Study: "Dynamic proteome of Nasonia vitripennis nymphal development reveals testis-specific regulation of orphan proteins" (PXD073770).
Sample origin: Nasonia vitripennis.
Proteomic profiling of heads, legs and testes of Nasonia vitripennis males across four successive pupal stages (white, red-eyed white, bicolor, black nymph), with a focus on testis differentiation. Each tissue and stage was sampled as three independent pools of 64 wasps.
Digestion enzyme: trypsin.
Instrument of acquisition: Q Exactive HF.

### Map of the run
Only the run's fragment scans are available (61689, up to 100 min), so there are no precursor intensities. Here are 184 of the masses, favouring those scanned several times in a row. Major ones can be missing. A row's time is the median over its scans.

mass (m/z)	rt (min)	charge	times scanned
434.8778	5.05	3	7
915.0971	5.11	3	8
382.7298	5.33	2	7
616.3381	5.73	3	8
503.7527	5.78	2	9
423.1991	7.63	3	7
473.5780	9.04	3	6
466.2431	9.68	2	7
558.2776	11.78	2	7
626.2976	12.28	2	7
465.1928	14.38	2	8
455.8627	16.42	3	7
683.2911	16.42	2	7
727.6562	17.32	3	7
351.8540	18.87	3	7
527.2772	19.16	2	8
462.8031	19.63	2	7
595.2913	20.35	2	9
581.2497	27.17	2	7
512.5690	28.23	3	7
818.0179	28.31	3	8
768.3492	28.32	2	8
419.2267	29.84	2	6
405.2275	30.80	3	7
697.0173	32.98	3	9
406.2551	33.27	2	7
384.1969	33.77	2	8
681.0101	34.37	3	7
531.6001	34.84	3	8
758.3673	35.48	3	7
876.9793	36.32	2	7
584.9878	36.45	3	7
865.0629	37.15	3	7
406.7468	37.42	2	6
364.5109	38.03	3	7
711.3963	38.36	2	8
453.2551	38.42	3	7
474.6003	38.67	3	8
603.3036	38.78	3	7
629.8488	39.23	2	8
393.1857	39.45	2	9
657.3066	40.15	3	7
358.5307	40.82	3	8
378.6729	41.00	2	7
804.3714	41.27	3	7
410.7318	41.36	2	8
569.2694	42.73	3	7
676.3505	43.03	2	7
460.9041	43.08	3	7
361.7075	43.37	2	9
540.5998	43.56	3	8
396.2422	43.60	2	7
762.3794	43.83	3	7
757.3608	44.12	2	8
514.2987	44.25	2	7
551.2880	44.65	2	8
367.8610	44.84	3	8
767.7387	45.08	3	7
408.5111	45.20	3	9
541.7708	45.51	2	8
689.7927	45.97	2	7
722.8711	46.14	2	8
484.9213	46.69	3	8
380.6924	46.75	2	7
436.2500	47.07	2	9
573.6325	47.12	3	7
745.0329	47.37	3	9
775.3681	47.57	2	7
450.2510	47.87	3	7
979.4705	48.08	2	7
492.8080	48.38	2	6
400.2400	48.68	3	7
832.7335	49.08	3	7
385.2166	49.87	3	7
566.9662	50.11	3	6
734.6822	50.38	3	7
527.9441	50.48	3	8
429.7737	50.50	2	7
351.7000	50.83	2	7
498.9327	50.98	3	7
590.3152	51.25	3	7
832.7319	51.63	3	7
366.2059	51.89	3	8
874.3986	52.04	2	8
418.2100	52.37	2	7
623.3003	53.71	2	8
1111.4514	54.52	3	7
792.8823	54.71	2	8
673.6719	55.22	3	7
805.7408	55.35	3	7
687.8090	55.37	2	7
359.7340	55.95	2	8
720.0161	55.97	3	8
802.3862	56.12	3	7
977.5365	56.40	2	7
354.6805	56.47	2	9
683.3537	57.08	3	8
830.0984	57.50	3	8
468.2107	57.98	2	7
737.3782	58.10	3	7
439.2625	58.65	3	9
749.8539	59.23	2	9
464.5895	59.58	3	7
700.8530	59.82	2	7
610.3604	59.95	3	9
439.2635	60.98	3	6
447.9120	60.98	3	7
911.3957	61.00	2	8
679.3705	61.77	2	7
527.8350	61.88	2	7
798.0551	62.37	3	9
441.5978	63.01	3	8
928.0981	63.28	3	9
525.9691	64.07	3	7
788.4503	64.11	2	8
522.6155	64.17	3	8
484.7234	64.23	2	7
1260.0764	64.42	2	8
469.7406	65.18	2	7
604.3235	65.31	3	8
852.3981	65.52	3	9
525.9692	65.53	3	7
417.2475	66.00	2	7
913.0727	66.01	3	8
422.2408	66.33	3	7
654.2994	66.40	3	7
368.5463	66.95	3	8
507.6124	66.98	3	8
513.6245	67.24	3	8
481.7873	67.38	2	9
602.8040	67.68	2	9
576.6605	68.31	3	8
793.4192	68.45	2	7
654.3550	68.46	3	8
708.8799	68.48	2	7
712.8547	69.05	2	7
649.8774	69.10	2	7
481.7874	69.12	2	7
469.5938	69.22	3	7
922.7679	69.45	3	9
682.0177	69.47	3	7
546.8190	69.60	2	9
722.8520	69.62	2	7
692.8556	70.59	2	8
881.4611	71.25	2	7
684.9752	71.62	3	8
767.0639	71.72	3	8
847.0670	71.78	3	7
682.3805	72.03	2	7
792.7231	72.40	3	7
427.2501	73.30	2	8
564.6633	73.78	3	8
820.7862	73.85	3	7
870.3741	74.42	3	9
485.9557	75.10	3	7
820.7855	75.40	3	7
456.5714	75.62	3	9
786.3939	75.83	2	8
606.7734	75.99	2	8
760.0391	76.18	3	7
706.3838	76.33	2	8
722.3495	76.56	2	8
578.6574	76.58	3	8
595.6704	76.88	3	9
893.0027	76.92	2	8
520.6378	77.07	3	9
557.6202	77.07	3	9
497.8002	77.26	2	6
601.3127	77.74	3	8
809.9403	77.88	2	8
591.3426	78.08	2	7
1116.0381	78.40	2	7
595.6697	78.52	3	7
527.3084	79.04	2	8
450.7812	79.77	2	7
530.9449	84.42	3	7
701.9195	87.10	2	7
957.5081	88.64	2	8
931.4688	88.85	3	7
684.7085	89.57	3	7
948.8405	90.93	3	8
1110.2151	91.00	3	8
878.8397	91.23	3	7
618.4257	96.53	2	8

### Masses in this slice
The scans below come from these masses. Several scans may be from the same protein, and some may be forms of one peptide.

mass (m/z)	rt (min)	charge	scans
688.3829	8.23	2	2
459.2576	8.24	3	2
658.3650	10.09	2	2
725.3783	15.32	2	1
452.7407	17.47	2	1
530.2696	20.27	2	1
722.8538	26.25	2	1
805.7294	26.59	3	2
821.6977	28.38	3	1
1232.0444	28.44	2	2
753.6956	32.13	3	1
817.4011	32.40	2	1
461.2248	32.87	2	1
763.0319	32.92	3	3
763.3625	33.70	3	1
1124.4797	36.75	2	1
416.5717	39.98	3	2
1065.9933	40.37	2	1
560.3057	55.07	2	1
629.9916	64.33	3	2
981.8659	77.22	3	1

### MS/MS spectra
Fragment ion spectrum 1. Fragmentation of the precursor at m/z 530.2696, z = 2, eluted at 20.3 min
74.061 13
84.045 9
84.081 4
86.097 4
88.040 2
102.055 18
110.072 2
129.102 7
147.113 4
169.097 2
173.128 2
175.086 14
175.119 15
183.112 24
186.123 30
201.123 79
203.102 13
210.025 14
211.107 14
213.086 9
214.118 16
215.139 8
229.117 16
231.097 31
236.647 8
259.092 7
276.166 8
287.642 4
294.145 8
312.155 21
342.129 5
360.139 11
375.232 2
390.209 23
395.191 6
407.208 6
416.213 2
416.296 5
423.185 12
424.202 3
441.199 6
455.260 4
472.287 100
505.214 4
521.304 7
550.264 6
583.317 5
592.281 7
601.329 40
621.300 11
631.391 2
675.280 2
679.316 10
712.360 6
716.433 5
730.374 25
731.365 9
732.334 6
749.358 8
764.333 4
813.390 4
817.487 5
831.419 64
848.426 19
Sequence: EVTEEPVTR
Probability: 99%
Source protein: Uncharacterized protein (100117084, A0A7M7QRM4)
Explained peaks: 175.119 (y1); 276.166 (y2); 375.232 (y3); 472.287 (y4); 236.647 (y4++); 601.329 (y5); 730.374 (y6); 831.419 (y7); 416.213 (y7++); 229.117 (b2); 455.260 (y4-NH3); 583.317 (y5-H2O); 712.360 (y6-H2O); 407.208 (y7-H2O++); 211.107 (b2-H2O); 312.155 (b3-H2O); 441.199 (b4-H2O); 102.055 (a1); 201.123 (a2); 203.102 (int TE-CO); 213.086 (int TE-H2O); 231.097 (int TE); 259.092 (int EE); 342.129 (int TEE-H2O); 360.139 (int TEE); 74.061 (T immonium); 84.045 (E-H2O immonium)

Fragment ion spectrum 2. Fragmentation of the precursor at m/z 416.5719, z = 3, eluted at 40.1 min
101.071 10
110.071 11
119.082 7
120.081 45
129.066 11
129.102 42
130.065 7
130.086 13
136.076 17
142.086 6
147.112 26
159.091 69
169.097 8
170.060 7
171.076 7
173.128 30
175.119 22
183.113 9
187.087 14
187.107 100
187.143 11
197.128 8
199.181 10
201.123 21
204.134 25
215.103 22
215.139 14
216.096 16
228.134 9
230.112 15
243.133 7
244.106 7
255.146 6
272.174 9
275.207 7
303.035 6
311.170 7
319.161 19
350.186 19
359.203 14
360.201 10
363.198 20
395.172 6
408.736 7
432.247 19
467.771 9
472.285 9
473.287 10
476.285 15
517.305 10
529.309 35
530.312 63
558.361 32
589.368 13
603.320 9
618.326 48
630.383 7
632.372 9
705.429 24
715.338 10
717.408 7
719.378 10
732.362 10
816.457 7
Sequence: DVVTQFPSVKK
Probability: 99%
Source protein: Deoxyribonuclease TATDN1 (A0A7M7PWI0)
Explained peaks: 147.112 (y1); 275.207 (y2); 558.361 (y5); 705.429 (y6); 467.771 (y8++); 517.305 (y9++); 215.103 (b2); 129.102 (y1-H2O); 130.086 (y1-NH3); 816.457 (y7-NH3); 408.736 (y7-NH3++); 187.107 (a2); 101.071 (Q immonium); 120.081 (F immonium)

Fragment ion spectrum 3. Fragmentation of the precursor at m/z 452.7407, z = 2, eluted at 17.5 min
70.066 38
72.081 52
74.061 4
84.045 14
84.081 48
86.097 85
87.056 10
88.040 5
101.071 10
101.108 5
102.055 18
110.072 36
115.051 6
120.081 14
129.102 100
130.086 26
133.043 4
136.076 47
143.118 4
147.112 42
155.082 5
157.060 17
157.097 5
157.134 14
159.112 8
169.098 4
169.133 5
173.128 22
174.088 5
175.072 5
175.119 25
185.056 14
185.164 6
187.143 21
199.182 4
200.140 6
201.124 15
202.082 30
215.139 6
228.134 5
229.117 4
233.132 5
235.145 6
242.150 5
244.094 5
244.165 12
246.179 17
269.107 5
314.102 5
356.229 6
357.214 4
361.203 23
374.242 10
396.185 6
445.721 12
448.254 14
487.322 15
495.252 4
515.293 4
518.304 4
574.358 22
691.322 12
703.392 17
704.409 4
Sequence: SNESIQVK
Probability: 99%
Source protein: Protein sidekick (A0A7M7IX37)
Explained peaks: 147.112 (y1); 246.179 (y2); 374.242 (y3); 487.322 (y4); 244.165 (y4++); 574.358 (y5); 703.392 (y6); 202.082 (b2); 129.102 (y1-H2O); 130.086 (y1-NH3); 356.229 (y3-H2O); 357.214 (y3-NH3); 185.056 (b2-NH3); 314.102 (b3-NH3); 174.088 (a2); 72.081 (V immonium); 84.045 (E-H2O immonium); 84.081 (K-NH3 immonium); 86.097 (L/I immonium); 87.056 (N immonium); 101.071 (Q immonium); 101.108 (K immonium); 102.055 (E immonium)

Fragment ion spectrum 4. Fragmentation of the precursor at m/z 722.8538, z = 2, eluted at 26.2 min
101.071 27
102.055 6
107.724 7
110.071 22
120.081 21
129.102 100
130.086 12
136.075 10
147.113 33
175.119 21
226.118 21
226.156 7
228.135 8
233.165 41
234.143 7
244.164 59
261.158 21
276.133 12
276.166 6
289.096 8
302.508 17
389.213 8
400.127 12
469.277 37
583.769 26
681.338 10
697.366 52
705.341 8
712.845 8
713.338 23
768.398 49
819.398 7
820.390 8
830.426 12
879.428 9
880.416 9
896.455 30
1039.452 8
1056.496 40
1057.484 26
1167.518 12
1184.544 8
Sequence: IFQC(+57.02)QAGGNPQPK
Probability: 99%
Source protein: Protein sidekick (A0A7M7IX37)
Explained peaks: 147.113 (y1); 244.164 (y2); 469.277 (y4); 697.366 (y7); 768.398 (y8); 896.455 (y9); 1056.496 (y10); 1184.544 (y11); 261.158 (b2); 389.213 (b3); 129.102 (y1-H2O); 130.086 (y1-NH3); 226.156 (y2-H2O); 879.428 (y9-NH3); 1039.452 (y10-NH3); 1167.518 (y11-NH3); 233.165 (a2); 226.118 (int PQ); 276.133 (int FQ); 289.096 (int QC(+57.02)); 101.071 (Q immonium); 120.081 (F immonium)

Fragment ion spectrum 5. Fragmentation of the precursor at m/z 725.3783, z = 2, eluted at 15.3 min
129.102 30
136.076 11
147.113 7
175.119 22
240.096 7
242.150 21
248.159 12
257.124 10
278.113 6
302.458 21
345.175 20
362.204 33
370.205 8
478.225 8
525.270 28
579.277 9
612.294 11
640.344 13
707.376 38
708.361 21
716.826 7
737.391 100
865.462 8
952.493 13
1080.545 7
Sequence: IQQQSQPPPPSSR
Probability: 99%
Source protein: Nuclear receptor corepressor 1 (A0A7M7QXK7)
Explained peaks: 175.119 (y1); 640.344 (y6); 737.391 (y7); 865.462 (y8); 952.493 (y9); 1080.545 (y10); 242.150 (b2); 370.205 (b3); 525.270 (y5-H2O); 257.124 (int QQ)

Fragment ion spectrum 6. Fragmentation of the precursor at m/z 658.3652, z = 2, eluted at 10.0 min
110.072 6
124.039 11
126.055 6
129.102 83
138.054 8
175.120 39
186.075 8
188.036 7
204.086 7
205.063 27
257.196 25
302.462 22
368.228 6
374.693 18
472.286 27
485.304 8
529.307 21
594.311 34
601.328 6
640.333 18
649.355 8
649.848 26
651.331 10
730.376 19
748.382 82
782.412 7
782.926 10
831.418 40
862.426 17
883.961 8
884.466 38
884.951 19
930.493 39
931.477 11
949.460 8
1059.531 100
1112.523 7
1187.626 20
Relative to scan 1, this peptide measures about 256.19 Da heavier. Shared peaks include that scan's y1, y4, y5, y6 and y7. Shifted by that mass: that scan's b2 to 485.304 (b4 here).
Sequence: KKEVTEEPVTR
Probability: 99%
Source protein: Uncharacterized protein (100117084, A0A7M7QRM4)
Explained peaks: 175.120 (y1); 472.286 (y4); 601.328 (y5); 730.376 (y6); 831.418 (y7); 930.493 (y8); 1059.531 (y9); 1187.626 (y10); 594.311 (y10++); 257.196 (b2); 485.304 (b4); 368.228 (b3-H2O); 649.355 (p-H2O++); 649.848 (p-NH3++)
Apparently also in the isolation window: GM(+15.99)YSNPPNHGAR (2+), giving 205.063 (b2); 651.331 (y6); 748.382 (y7); 862.426 (y8); 949.460 (y9); 1112.523 (y10)

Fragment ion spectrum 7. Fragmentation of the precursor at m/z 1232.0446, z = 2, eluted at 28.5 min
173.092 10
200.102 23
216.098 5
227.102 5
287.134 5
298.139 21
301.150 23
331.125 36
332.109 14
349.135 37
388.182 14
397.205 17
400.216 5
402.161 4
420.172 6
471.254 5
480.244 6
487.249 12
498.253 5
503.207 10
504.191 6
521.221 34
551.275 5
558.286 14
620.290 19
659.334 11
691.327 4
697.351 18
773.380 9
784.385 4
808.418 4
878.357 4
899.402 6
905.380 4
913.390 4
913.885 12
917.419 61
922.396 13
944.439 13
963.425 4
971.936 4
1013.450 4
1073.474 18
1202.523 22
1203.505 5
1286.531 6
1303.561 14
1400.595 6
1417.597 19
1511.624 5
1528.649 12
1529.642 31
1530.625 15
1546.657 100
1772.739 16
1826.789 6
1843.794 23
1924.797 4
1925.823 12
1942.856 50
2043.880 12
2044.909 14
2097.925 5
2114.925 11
Sequence: SKAAEATNGNEETNEPEAVTAQSD
Probability: 99%
Source protein: Uncharacterized protein (100117084, A0A7M7QRM4)
Explained peaks: 349.135 (y3); 420.172 (y4); 521.221 (y5); 620.290 (y6); 691.327 (y7); 917.419 (y9); 487.249 (b5); 558.286 (b6); 659.334 (b7); 773.380 (b8); 944.439 (b10); 1073.474 (b11); 1202.523 (b12); 1303.561 (b13); 1417.597 (b14); 1546.657 (b15); 1772.739 (b17); 1843.794 (b18); 922.396 (b18++); 1942.856 (b19); 971.936 (b19++); 2043.880 (b20); 2114.925 (b21); 331.125 (y3-H2O); 332.109 (y3-NH3); 402.161 (y4-H2O); 503.207 (y5-H2O); 504.191 (y5-NH3); 899.402 (y9-H2O); 1286.531 (b13-NH3); 1400.595 (b14-NH3); 1528.649 (b15-H2O); 1529.642 (b15-NH3); 878.357 (b17-NH3++); 1826.789 (b18-NH3); 913.390 (b18-H2O++); 913.885 (b18-NH3++); 1925.823 (b19-NH3); 963.425 (b19-NH3++); 1013.450 (b20-H2O++); 2097.925 (b21-NH3); 173.092 (int AT); 200.102 (int AQ); 216.098 (int TN); 227.102 (int EP); 287.134 (int ATN); 298.139 (int PEA); 301.150 (int TAQ); 388.182 (int TAQS); 397.205 (int PEAV); 400.216 (int KAAE); 498.253 (int PEAVT)

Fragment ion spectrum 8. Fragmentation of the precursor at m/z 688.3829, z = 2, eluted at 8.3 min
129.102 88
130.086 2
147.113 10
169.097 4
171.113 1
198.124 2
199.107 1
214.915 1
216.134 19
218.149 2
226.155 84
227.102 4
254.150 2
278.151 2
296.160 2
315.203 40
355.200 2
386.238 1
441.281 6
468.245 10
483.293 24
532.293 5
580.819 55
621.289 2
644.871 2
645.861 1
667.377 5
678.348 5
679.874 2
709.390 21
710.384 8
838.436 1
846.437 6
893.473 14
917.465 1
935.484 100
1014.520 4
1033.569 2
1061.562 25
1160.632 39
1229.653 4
Sequence: SKPKPEPEPAPAK
Probability: 99%
Source protein: Uncharacterized protein (100117084, A0A7M7QRM4)
Explained peaks: 147.113 (y1); 218.149 (y2); 315.203 (y3); 386.238 (y4); 483.293 (y5); 709.390 (y7); 355.200 (y7++); 838.436 (y8); 935.484 (y9); 468.245 (y9++); 532.293 (y10++); 1160.632 (y11); 580.819 (y11++); 644.871 (y12++); 216.134 (b2); 441.281 (b4); 667.377 (b6); 893.473 (b8); 1061.562 (b10); 1229.653 (b12); 129.102 (y1-H2O); 130.086 (y1-NH3); 917.465 (y9-H2O); 198.124 (b2-H2O); 199.107 (b2-NH3); 296.160 (b3-NH3); 1033.569 (a10); 679.874 (p-NH3++); 169.097 (int PA); 226.155 (int KP); 227.102 (int PE); 621.289 (int PEPEPA); 678.348 (int PKPEPE)

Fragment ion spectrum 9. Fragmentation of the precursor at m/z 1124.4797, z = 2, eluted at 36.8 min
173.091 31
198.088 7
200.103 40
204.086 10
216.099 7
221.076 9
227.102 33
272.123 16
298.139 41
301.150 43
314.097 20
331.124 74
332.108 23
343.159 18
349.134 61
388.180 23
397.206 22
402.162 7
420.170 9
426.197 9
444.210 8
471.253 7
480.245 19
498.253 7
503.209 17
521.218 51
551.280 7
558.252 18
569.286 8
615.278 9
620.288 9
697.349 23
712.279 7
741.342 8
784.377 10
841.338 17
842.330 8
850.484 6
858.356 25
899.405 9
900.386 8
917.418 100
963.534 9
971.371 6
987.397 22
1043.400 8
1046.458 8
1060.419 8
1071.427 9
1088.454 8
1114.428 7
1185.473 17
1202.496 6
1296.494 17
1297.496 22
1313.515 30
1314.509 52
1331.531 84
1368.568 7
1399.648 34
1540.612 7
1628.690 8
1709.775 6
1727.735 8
Against scan 7, the neutral mass is about 215.13 Da lighter. The peaks in common include scan 7's y3, y4, y5, y6 and y9. Moved by the same mass: scan 7's b5 to 272.123 (b3 here), b6 to 343.159 (b4 here), b7 to 444.210 (b5 here), b8 to 558.252 (b6 here), b11 to 858.356 (b9 here).
Sequence: AAEATNGNEETNEPEAVTAQSD
Probability: 99%
Source protein: Uncharacterized protein (100117084, A0A7M7QRM4)
Explained peaks: 221.076 (y2); 349.134 (y3); 420.170 (y4); 521.218 (y5); 620.288 (y6); 917.418 (y9); 1046.458 (y10); 272.123 (b3); 343.159 (b4); 444.210 (b5); 558.252 (b6); 615.278 (b7); 858.356 (b9); 987.397 (b10); 1088.454 (b11); 1202.496 (b12); 1331.531 (b13); 1628.690 (b16); 1727.735 (b17); 331.124 (y3-H2O); 332.108 (y3-NH3); 402.162 (y4-H2O); 503.209 (y5-H2O); 899.405 (y9-H2O); 900.386 (y9-NH3); 426.197 (b5-H2O); 712.279 (b8-NH3); 841.338 (b9-NH3); 1071.427 (b11-NH3); 1185.473 (b12-NH3); 1313.515 (b13-H2O); 1314.509 (b13-NH3); 1540.612 (b15-NH3); 173.091 (int AT); 198.088 (int TN-H2O); 200.103 (int AQ); 216.099 (int TN); 227.102 (int EP); 298.139 (int PEA); 301.150 (int TAQ); 388.180 (int TAQS); 397.206 (int PEAV); 498.253 (int PEAVT)

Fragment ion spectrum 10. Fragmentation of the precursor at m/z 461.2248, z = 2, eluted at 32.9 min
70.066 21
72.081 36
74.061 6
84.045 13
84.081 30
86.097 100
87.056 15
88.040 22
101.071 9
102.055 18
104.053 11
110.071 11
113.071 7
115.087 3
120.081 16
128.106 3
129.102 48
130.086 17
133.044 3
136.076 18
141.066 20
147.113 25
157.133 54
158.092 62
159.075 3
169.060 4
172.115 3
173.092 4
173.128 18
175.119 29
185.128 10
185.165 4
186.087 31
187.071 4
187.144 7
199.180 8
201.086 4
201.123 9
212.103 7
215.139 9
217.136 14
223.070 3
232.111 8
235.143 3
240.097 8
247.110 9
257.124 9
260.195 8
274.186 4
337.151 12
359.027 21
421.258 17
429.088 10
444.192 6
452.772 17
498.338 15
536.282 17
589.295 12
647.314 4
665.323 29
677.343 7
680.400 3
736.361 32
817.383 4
Sequence: NAAEDFVR
Probability: 99%
Source protein: Deoxyribonuclease TATDN1 (A0A7M7PWI0)
Explained peaks: 175.119 (y1); 274.186 (y2); 421.258 (y3); 536.282 (y4); 665.323 (y5); 736.361 (y6); 186.087 (b2); 257.124 (b3); 647.314 (y5-H2O); 169.060 (b2-NH3); 240.097 (b3-NH3); 87.056 (a1); 158.092 (a2); 72.081 (V immonium); 84.045 (E-H2O immonium); 88.040 (D immonium); 102.055 (E immonium); 120.081 (F immonium)

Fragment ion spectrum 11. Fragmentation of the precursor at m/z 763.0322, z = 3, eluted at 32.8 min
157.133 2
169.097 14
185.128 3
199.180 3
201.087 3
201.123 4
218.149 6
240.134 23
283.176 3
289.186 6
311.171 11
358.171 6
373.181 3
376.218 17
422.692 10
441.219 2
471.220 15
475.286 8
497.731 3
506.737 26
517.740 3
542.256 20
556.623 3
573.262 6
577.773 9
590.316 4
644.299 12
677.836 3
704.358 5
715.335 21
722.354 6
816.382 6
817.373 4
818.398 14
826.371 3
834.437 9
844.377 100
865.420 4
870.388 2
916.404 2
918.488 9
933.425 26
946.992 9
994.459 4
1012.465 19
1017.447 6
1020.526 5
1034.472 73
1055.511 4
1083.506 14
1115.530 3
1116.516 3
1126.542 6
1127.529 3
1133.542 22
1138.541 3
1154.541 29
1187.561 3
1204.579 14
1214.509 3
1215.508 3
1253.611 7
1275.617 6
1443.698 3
Sequence: RTDAEAAEPAAAVTDNNDVSAAK
Probability: 99%
Source protein: Uncharacterized protein (100117084, A0A7M7QRM4)
Explained peaks: 218.149 (y2); 289.186 (y3); 376.218 (y4); 475.286 (y5); 590.316 (y6); 704.358 (y7); 818.398 (y8); 933.425 (y9); 1034.472 (y10); 517.740 (y10++); 1133.542 (y11); 1204.579 (y12); 1275.617 (y13); 1443.698 (y15); 722.354 (y15++); 373.181 (b3); 573.262 (b5); 644.299 (b6); 715.335 (b7); 358.171 (b7++); 844.377 (b8); 422.692 (b8++); 471.220 (b9++); 1012.465 (b10); 506.737 (b10++); 1083.506 (b11); 542.256 (b11++); 1154.541 (b12); 577.773 (b12++); 1253.611 (b13); 677.836 (b14++); 201.123 (y2-NH3); 916.404 (y9-NH3); 1017.447 (y10-NH3); 1115.530 (y11-H2O); 1116.516 (y11-NH3); 1187.561 (y12-NH3); 826.371 (b8-H2O); 994.459 (b10-H2O); 497.731 (b10-H2O++); 816.382 (a8); 1055.511 (a11); 1126.542 (a12); 169.097 (int PA); 201.087 (int AE); 240.134 (int PAA); 311.171 (int PAAA)

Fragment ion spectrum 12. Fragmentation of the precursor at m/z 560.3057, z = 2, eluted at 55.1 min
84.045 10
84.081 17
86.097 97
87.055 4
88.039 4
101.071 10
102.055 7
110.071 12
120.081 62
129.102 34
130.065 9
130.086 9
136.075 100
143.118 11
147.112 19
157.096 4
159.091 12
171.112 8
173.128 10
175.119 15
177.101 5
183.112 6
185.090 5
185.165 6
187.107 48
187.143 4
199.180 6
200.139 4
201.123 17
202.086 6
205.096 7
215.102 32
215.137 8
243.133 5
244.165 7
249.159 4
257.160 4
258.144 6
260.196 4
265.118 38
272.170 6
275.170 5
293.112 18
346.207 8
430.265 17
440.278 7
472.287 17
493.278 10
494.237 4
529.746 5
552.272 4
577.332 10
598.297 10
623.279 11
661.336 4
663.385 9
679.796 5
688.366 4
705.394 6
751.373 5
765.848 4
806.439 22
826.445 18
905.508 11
Compared with scan 2, this peptide measures about 128.10 Da lighter. The peaks in common include that scan's b2 and y1. Moved by the same mass: that scan's y5 to 430.265 (y4 here), y6 to 577.332 (y5 here).
Sequence: DVVTQFPSVK
Probability: 99%
Source protein: Deoxyribonuclease TATDN1 (A0A7M7PWI0)
Explained peaks: 147.112 (y1); 430.265 (y4); 577.332 (y5); 705.394 (y6); 806.439 (y7); 905.508 (y8); 215.102 (b2); 129.102 (y1-H2O); 130.086 (y1-NH3); 688.366 (y6-NH3); 88.039 (a1); 187.107 (a2); 84.045 (Q-NH3 immonium); 84.081 (K-NH3 immonium); 101.071 (Q immonium); 120.081 (F immonium)

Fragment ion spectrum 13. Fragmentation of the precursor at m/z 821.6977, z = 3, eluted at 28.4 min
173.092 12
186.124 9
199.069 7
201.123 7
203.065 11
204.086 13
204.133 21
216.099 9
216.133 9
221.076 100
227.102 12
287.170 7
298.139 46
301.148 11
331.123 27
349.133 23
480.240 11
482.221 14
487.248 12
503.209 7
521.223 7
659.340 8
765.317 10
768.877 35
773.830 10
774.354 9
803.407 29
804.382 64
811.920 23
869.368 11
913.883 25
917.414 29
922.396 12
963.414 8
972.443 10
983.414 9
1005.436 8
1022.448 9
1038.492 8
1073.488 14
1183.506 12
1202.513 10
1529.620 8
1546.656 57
The same neutral mass as scan 7, in a different charge state and at about the same time. Recurring here: scan 7's b7, b11, b12, b15, b18++, y3, y5 and y9.
Sequence: SKAAEATNGNEETNEPEAVTAQSD
Probability: 99%
Source protein: Uncharacterized protein (100117084, A0A7M7QRM4)
Explained peaks: 221.076 (y2); 349.133 (y3); 521.223 (y5); 917.414 (y9); 216.133 (b2); 287.170 (b3); 487.248 (b5); 659.340 (b7); 1073.488 (b11); 1202.513 (b12); 1546.656 (b15); 773.830 (b15++); 922.396 (b18++); 1022.448 (b20++); 203.065 (y2-H2O); 331.123 (y3-H2O); 503.209 (y5-H2O); 1529.620 (b15-NH3); 765.317 (b15-NH3++); 913.883 (b18-NH3++); 963.414 (b19-NH3++); 173.092 (int AT); 201.123 (int VT); 216.099 (int TN); 227.102 (int EP); 298.139 (int PEA); 301.148 (int TAQ)

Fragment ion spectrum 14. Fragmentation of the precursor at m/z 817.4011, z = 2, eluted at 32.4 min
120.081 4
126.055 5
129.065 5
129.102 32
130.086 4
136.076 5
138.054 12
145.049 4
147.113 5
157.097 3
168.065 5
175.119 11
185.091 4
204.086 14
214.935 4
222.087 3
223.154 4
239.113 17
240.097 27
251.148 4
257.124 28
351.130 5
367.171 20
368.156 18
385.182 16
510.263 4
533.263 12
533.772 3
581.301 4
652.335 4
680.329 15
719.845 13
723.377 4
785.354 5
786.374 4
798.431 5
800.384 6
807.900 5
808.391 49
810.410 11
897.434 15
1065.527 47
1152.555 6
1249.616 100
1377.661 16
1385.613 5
Sequence: QQQPSPASSAAAAYTR
Probability: 99%
Source protein: Nuclear receptor corepressor 1 (A0A7M7QXK7)
Explained peaks: 175.119 (y1); 510.263 (y4); 581.301 (y5); 652.335 (y6); 723.377 (y7); 810.410 (y8); 897.434 (y9); 1065.527 (y11); 533.263 (y11++); 1152.555 (y12); 1249.616 (y13); 1377.661 (y14); 257.124 (b2); 385.182 (b3); 680.329 (y14-H2O++); 239.113 (b2-H2O); 240.097 (b2-NH3); 367.171 (b3-H2O); 368.156 (b3-NH3); 808.391 (p-H2O++); 157.097 (int PS-CO); 185.091 (int PS); 136.076 (Y immonium)

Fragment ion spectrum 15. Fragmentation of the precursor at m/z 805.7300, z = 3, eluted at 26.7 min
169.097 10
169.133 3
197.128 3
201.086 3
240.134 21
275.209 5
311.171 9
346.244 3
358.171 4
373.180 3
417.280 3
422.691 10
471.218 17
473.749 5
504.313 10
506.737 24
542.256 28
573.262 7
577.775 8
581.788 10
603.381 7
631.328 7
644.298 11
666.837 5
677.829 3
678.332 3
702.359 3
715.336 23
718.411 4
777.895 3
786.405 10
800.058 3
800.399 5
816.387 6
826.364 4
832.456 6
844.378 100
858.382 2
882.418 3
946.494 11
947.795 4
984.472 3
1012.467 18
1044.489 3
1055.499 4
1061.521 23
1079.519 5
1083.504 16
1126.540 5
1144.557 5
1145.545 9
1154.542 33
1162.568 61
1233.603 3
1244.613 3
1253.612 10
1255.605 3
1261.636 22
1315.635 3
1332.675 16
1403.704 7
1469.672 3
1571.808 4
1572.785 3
Relative to scan 11, this peptide measures about 128.09 Da heavier. Recurring here: scan 11's b10, b10++, b11, b11++, b12, b12++, b13 and b14++. Shifted by that mass: scan 11's y2 to 346.244 (y3 here), y3 to 417.280 (y4 here), y4 to 504.313 (y5 here), y5 to 603.381 (y6 here), y6 to 718.411 (y7 here).
Sequence: RTDAEAAEPAAAVTDNNDVSAAKK
Probability: 99%
Source protein: Uncharacterized protein (100117084, A0A7M7QRM4)
Explained peaks: 275.209 (y2); 346.244 (y3); 417.280 (y4); 504.313 (y5); 603.381 (y6); 718.411 (y7); 832.456 (y8); 946.494 (y9); 473.749 (y9++); 1061.521 (y10); 1162.568 (y11); 581.788 (y11++); 1261.636 (y12); 631.328 (y12++); 1332.675 (y13); 666.837 (y13++); 1403.704 (y14); 702.359 (y14++); 1571.808 (y16); 786.405 (y16++); 1079.519 (y22++); 373.180 (b3); 573.262 (b5); 644.298 (b6); 715.336 (b7); 358.171 (b7++); 844.378 (b8); 422.691 (b8++); 471.218 (b9++); 1012.467 (b10); 506.737 (b10++); 1083.504 (b11); 542.256 (b11++); 1154.542 (b12); 577.775 (b12++); 1253.612 (b13); 677.829 (b14++); 1469.672 (b15); 1044.489 (y10-NH3); 1144.557 (y11-H2O); 1145.545 (y11-NH3); 1244.613 (y12-NH3); 1315.635 (y13-NH3); 777.895 (y16-NH3++); 826.364 (b8-H2O); 816.387 (a8); 984.472 (a10); 1126.540 (a12); 800.058 (p-NH3+++); 169.097 (int PA); 201.086 (int AE); 240.134 (int PAA); 311.171 (int PAAA); 678.332 (b14++ iso1); 800.399 (p-NH3+++ iso1)

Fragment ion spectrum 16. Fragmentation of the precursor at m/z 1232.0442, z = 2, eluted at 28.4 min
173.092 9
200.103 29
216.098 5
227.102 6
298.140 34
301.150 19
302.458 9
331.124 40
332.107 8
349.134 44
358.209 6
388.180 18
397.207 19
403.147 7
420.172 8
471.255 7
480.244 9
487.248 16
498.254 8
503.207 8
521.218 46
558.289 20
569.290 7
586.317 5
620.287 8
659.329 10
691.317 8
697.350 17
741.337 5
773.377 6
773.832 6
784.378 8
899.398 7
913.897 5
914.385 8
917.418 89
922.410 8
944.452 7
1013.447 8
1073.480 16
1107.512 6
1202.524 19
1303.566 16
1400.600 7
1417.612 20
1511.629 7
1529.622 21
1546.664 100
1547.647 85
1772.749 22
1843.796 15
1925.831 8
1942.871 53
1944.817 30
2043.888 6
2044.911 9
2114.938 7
The same precursor as scan 7 and at about the same time. Shared peaks include that scan's b20, b21, y3, y4, y5, y6, y7 and y9.
Sequence: SKAAEATNGNEETNEPEAVTAQSD
Probability: 99%
Source protein: Uncharacterized protein (100117084, A0A7M7QRM4)
Explained peaks: 349.134 (y3); 420.172 (y4); 521.218 (y5); 620.287 (y6); 691.317 (y7); 917.418 (y9); 358.209 (b4); 487.248 (b5); 558.289 (b6); 659.329 (b7); 773.377 (b8); 944.452 (b10); 1073.480 (b11); 1202.524 (b12); 1303.566 (b13); 1417.612 (b14); 1546.664 (b15); 773.832 (b15++); 1772.749 (b17); 1843.796 (b18); 922.410 (b18++); 1942.871 (b19); 2043.888 (b20); 2114.938 (b21); 331.124 (y3-H2O); 332.107 (y3-NH3); 403.147 (y4-NH3); 503.207 (y5-H2O); 899.398 (y9-H2O); 1400.600 (b14-NH3); 1529.622 (b15-NH3); 913.897 (b18-NH3++); 1925.831 (b19-NH3); 1013.447 (b20-H2O++); 173.092 (int AT); 200.103 (int AQ); 216.098 (int TN); 227.102 (int EP); 298.140 (int PEA); 301.150 (int TAQ); 388.180 (int TAQS); 397.207 (int PEAV); 498.254 (int PEAVT); 569.290 (int PEAVTA)

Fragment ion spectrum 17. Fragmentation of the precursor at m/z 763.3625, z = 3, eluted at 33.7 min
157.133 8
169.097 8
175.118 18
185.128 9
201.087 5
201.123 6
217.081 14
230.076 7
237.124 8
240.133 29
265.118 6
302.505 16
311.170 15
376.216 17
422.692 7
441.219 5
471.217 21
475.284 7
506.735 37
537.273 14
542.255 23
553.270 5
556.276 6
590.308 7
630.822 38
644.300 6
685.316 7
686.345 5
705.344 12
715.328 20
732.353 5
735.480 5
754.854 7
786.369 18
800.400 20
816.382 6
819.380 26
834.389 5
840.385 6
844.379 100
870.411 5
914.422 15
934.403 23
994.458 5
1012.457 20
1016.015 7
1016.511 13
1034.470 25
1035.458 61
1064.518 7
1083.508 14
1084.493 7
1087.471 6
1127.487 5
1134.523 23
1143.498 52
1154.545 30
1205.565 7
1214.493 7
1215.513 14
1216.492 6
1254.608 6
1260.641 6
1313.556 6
Compared with scan 11, the neutral mass is about 0.99 Da heavier. Recurring here: that scan's b10, b10++, b11, b11++, b12, y4, y5 and y6. Moved by the same mass: that scan's y7 to 705.344, y8 to 819.380, y9 to 934.403, y10 to 1035.458, y11 to 1134.523.
Sequence: RTDAEAAEPAAAVTDNN(+0.98)DVSAAK
Probability: 75%
Also possible: RTDAEAAEPAAAVTDN(+0.98)NDVSAAK (confidence 20%)
The doubt is over which residue is modified.
Source protein: Uncharacterized protein (100117084, A0A7M7QRM4)
Explained peaks (top candidate): 376.216 (y4); 475.284 (y5); 590.308 (y6); 705.344 (y7); 819.380 (y8); 934.403 (y9); 1035.458 (y10); 1134.523 (y11); 1205.565 (y12); 644.300 (b6); 715.328 (b7); 844.379 (b8); 422.692 (b8++); 471.217 (b9++); 1012.457 (b10); 506.735 (b10++); 1083.508 (b11); 542.255 (b11++); 1154.545 (b12); 201.123 (y2-NH3); 914.422 (y19-NH3++); 994.458 (b10-H2O); 816.382 (a8); 169.097 (int PA); 201.087 (int AE); 217.081 (int TD); 230.076 (int DN); 240.133 (int PAA); 311.170 (int PAAA)

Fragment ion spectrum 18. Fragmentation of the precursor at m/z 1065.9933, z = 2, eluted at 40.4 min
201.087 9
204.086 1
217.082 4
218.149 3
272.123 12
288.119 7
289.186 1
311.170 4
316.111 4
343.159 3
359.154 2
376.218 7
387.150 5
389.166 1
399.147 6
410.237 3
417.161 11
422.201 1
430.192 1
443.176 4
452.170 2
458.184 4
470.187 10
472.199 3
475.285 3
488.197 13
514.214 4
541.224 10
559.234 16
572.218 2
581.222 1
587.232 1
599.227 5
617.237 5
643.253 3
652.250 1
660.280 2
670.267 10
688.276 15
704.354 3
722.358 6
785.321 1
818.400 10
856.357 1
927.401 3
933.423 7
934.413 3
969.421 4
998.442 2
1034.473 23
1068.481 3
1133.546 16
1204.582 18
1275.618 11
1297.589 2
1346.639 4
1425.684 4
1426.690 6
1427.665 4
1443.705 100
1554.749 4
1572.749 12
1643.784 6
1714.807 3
Compared with scan 11, this peptide measures about 156.10 Da lighter. The peaks in common include that scan's y8, y9, y10, y11, y12, y13, y15 and y15++. Shifted by that mass: that scan's b3 to 217.082 (b2 here), b5 to 417.161 (b4 here), b6 to 488.197 (b5 here), b7 to 559.234 (b6 here), b8 to 688.276 (b7 here).
Sequence: TDAEAAEPAAAVTDNNDVSAAK
Probability: 99%
Source protein: Uncharacterized protein (100117084, A0A7M7QRM4)
Explained peaks: 218.149 (y2); 289.186 (y3); 376.218 (y4); 475.285 (y5); 704.354 (y7); 818.400 (y8); 933.423 (y9); 1034.473 (y10); 1133.546 (y11); 1204.582 (y12); 1275.618 (y13); 1346.639 (y14); 1443.705 (y15); 722.358 (y15++); 1572.749 (y16); 1643.784 (y17); 1714.807 (y18); 217.082 (b2); 288.119 (b3); 417.161 (b4); 488.197 (b5); 559.234 (b6); 688.276 (b7); 785.321 (b8); 856.357 (b9); 927.401 (b10); 998.442 (b11); 1425.684 (y15-H2O); 1426.690 (y15-NH3); 1554.749 (y16-H2O); 399.147 (b4-H2O); 470.187 (b5-H2O); 541.224 (b6-H2O); 670.267 (b7-H2O); 389.166 (a4); 660.280 (a7); 201.087 (int AE); 272.123 (int AEA); 311.170 (int PAAA); 316.111 (int DAE); 343.159 (int AEAA); 387.150 (int DAEA); 410.237 (int PAAAV); 430.192 (int VTDN)

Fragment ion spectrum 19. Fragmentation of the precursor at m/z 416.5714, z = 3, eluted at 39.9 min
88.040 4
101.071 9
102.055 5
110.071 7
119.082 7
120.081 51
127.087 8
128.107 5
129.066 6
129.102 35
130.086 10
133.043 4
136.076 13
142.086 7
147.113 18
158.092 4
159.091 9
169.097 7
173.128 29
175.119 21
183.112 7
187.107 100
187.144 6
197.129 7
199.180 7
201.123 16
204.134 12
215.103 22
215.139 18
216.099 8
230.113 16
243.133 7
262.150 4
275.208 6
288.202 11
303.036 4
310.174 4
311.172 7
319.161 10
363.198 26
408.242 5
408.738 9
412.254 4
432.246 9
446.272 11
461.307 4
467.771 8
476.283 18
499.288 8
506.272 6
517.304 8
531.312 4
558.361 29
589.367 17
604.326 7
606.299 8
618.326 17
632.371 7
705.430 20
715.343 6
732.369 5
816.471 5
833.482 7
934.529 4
Same precursor as scan 2 and at about the same time. Recurring here: that scan's b2, y1, y2, y5, y6, y8++ and y9++.
Sequence: DVVTQFPSVKK
Probability: 99%
Source protein: Deoxyribonuclease TATDN1 (A0A7M7PWI0)
Explained peaks: 147.113 (y1); 275.208 (y2); 461.307 (y4); 558.361 (y5); 705.430 (y6); 833.482 (y7); 934.529 (y8); 467.771 (y8++); 517.304 (y9++); 215.103 (b2); 129.102 (y1-H2O); 130.086 (y1-NH3); 408.242 (y7-H2O++); 408.738 (y7-NH3++); 88.040 (a1); 187.107 (a2); 412.254 (int PSVK); 101.071 (Q immonium); 120.081 (F immonium)

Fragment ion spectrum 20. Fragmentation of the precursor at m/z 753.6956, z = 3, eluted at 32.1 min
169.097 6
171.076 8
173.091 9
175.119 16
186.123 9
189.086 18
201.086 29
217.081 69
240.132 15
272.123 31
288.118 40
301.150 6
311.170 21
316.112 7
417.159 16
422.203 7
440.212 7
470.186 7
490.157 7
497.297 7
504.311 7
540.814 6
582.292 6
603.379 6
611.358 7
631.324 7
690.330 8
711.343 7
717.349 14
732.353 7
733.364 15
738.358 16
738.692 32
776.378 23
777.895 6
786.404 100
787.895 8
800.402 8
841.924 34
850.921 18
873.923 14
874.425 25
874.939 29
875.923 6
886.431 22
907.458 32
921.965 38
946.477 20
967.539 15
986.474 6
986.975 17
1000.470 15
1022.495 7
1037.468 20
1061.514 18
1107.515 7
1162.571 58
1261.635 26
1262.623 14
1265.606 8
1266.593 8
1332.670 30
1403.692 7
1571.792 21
Compared with scan 18, this peptide measures about 128.09 Da heavier. Recurring here: scan 18's b2, b3 and b4. Shifted by that mass: that scan's y4 to 504.311 (y5 here), y5 to 603.379 (y6 here), y8 to 946.477 (y9 here), y9 to 1061.514 (y10 here), y10 to 1162.571 (y11 here).
Sequence: TDAEAAEPAAAVTDNNDVSAAKK
Probability: 99%
Source protein: Uncharacterized protein (100117084, A0A7M7QRM4)
Explained peaks: 504.311 (y5); 603.379 (y6); 946.477 (y9); 1061.514 (y10); 1162.571 (y11); 1261.635 (y12); 631.324 (y12++); 1332.670 (y13); 1403.692 (y14); 1571.792 (y16); 786.404 (y16++); 850.921 (y17++); 886.431 (y18++); 921.965 (y19++); 986.474 (y20++); 217.081 (b2); 288.118 (b3); 417.159 (b4); 777.895 (y16-NH3++); 841.924 (y17-H2O++); 470.186 (b5-H2O); 189.086 (a2); 169.097 (int PA); 173.091 (int AE-CO); 201.086 (int AE); 240.132 (int PAA); 272.123 (int AEA); 311.170 (int PAAA); 316.112 (int DAE)

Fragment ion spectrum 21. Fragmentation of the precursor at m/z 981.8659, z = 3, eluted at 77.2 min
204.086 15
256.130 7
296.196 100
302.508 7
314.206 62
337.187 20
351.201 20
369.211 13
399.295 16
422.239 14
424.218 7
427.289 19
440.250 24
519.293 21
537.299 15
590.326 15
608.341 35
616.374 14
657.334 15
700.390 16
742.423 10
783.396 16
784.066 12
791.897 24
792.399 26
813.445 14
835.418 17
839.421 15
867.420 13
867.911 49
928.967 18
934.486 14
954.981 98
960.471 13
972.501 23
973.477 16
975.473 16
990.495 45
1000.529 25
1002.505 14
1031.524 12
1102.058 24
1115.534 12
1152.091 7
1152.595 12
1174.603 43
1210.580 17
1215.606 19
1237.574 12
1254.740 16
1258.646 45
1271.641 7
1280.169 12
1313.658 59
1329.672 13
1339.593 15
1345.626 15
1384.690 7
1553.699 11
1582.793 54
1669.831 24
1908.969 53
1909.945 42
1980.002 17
Sequence: ISLLPAPASIAPAASPTAPTDYHAAAAAVAR picked at isotope +1
Probability: 90%
Source protein: Nuclear receptor corepressor 1 (A0A7M7QXK7)
Explained peaks: 1000.529 (y10); 1313.658 (y13); 657.334 (y13++); 1384.690 (y14); 1582.793 (y16); 791.897 (y16++); 1669.831 (y17); 835.418 (y17++); 1908.969 (y20); 954.981 (y20++); 1980.002 (y21); 990.495 (y21++); 1174.603 (y25++); 1258.646 (y27++); 314.206 (b3); 427.289 (b4); 783.396 (y16-NH3++); 296.196 (b3-H2O); 399.295 (a4); 256.130 (int PAS); 337.187 (int PAPA); 369.211 (int PASI); 424.218 (int PAPAS); 440.250 (int PASIA); 537.299 (int PAPASI); 792.399 (y16++ iso1)

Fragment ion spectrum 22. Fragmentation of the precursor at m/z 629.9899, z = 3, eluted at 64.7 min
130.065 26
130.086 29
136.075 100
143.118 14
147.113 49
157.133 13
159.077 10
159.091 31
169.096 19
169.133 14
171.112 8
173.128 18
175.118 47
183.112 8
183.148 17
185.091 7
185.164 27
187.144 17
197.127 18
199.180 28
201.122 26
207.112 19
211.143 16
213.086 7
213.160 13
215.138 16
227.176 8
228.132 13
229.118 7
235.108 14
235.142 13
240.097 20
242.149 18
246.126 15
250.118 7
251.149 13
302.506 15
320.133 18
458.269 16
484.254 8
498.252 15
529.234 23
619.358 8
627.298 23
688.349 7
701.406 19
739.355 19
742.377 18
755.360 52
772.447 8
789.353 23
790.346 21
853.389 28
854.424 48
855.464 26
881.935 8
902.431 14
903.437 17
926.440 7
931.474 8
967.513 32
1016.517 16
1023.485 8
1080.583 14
Sequence: QQSQTYAILVQEWHR picked at isotope +1
Probability: 99%
Source protein: Nuclear receptor corepressor 1 (A0A7M7QXK7)
Explained peaks: 175.118 (y1); 498.252 (y3); 627.298 (y4); 755.360 (y5); 854.424 (y6); 967.513 (y7); 484.254 (y7++); 1080.583 (y8); 240.097 (b2-NH3); 789.353 (b7-H2O); 790.346 (b7-NH3); 902.431 (b8-H2O); 903.437 (b8-NH3); 1016.517 (b9-NH3); 136.075 (Y immonium); 159.091 (W immonium)

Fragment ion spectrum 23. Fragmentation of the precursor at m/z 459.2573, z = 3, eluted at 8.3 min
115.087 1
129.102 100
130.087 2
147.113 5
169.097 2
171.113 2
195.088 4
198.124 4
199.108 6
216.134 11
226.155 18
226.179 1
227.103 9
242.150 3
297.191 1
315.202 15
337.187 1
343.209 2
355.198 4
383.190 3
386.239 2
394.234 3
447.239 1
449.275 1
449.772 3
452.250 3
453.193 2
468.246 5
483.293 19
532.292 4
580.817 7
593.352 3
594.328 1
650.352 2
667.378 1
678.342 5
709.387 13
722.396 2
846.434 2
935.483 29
The same neutral mass as scan 8, in a different charge state and at about the same time. Recurring here: scan 8's y4, y5, y7, y7++, y9, y9++, y10++ and y11++.
Sequence: SKPKPEPEPAPAK
Probability: 99%
Source protein: Uncharacterized protein (100117084, A0A7M7QRM4)
Explained peaks: 147.113 (y1); 315.202 (y3); 386.239 (y4); 483.293 (y5); 242.150 (y5++); 709.387 (y7); 355.198 (y7++); 935.483 (y9); 468.246 (y9++); 532.292 (y10++); 580.817 (y11++); 216.134 (b2); 667.378 (b6); 447.239 (b8++); 129.102 (y1-H2O); 130.087 (y1-NH3); 297.191 (y3-H2O); 594.328 (y6-H2O); 198.124 (b2-H2O); 199.108 (b2-NH3); 650.352 (b6-NH3); 169.097 (int PA); 226.155 (int KP); 227.103 (int PE); 337.187 (int PAPA); 452.250 (int PKPE); 678.342 (int PKPEPE)

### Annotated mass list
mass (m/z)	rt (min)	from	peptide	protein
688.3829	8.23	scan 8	SKPKPEPEPAPAK	Uncharacterized protein (A0A7M7QRM4)
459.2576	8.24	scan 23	SKPKPEPEPAPAK	Uncharacterized protein (A0A7M7QRM4)
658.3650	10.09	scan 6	KKEVTEEPVTR	Uncharacterized protein (A0A7M7QRM4)
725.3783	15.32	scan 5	IQQQSQPPPPSSR	Nuclear receptor corepressor 1 (A0A7M7QXK7)
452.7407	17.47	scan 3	SNESIQVK	Protein sidekick (A0A7M7IX37)
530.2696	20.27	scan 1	EVTEEPVTR	Uncharacterized protein (A0A7M7QRM4)
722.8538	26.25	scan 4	IFQC(+57.02)QAGGNPQPK	Protein sidekick (A0A7M7IX37)
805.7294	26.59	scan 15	RTDAEAAEPAAAVTDNNDVSAAKK	Uncharacterized protein (A0A7M7QRM4)
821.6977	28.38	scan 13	SKAAEATNGNEETNEPEAVTAQSD	Uncharacterized protein (A0A7M7QRM4)
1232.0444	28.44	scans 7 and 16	SKAAEATNGNEETNEPEAVTAQSD	Uncharacterized protein (A0A7M7QRM4)
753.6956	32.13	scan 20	TDAEAAEPAAAVTDNNDVSAAKK	Uncharacterized protein (A0A7M7QRM4)
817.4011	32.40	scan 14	QQQPSPASSAAAAYTR	Nuclear receptor corepressor 1 (A0A7M7QXK7)
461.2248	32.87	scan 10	NAAEDFVR	Deoxyribonuclease TATDN1 (A0A7M7PWI0)
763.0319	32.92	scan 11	RTDAEAAEPAAAVTDNNDVSAAK	Uncharacterized protein (A0A7M7QRM4)
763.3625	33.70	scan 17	RTDAEAAEPAAAVTDNN(+0.98)DVSAAK (site uncertain)	Uncharacterized protein (A0A7M7QRM4)
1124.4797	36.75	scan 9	AAEATNGNEETNEPEAVTAQSD	Uncharacterized protein (A0A7M7QRM4)
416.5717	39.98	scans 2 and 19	DVVTQFPSVKK	Deoxyribonuclease TATDN1 (A0A7M7PWI0)
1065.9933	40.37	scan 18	TDAEAAEPAAAVTDNNDVSAAK	Uncharacterized protein (A0A7M7QRM4)
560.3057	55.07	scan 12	DVVTQFPSVK	Deoxyribonuclease TATDN1 (A0A7M7PWI0)
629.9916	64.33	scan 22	QQSQTYAILVQEWHR picked at isotope +1	Nuclear receptor corepressor 1 (A0A7M7QXK7)
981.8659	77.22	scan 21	ISLLPAPASIAPAASPTAPTDYHAAAAAVAR picked at isotope +1	Nuclear receptor corepressor 1 (A0A7M7QXK7)

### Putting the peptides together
- Scans 1, 6, 7, 8, 9, 11, 13, 15, 16, 17, 18, 20 and 23: 9 peptides of Uncharacterized protein (100117084, A0A7M7QRM4). These scans cover residues 9-32, 34-44, 54-66 and 248-271 of its 271 residues.
- Scans 2, 10, 12 and 19: 3 peptides of Deoxyribonuclease TATDN1 (A0A7M7PWI0). These scans cover residues 161-168 and 246-256 of its 309 residues.
- Scans 3 and 4: 2 peptides of Protein sidekick (A0A7M7IX37). These scans cover residues 87-99 and 1590-1597 of its 2256 residues.
- Scans 5, 14, 21 and 22: 4 peptides of Nuclear receptor corepressor 1 (A0A7M7QXK7). These scans cover residues 278-293, 340-370, 643-657 and 2343-2355 of its 2689 residues.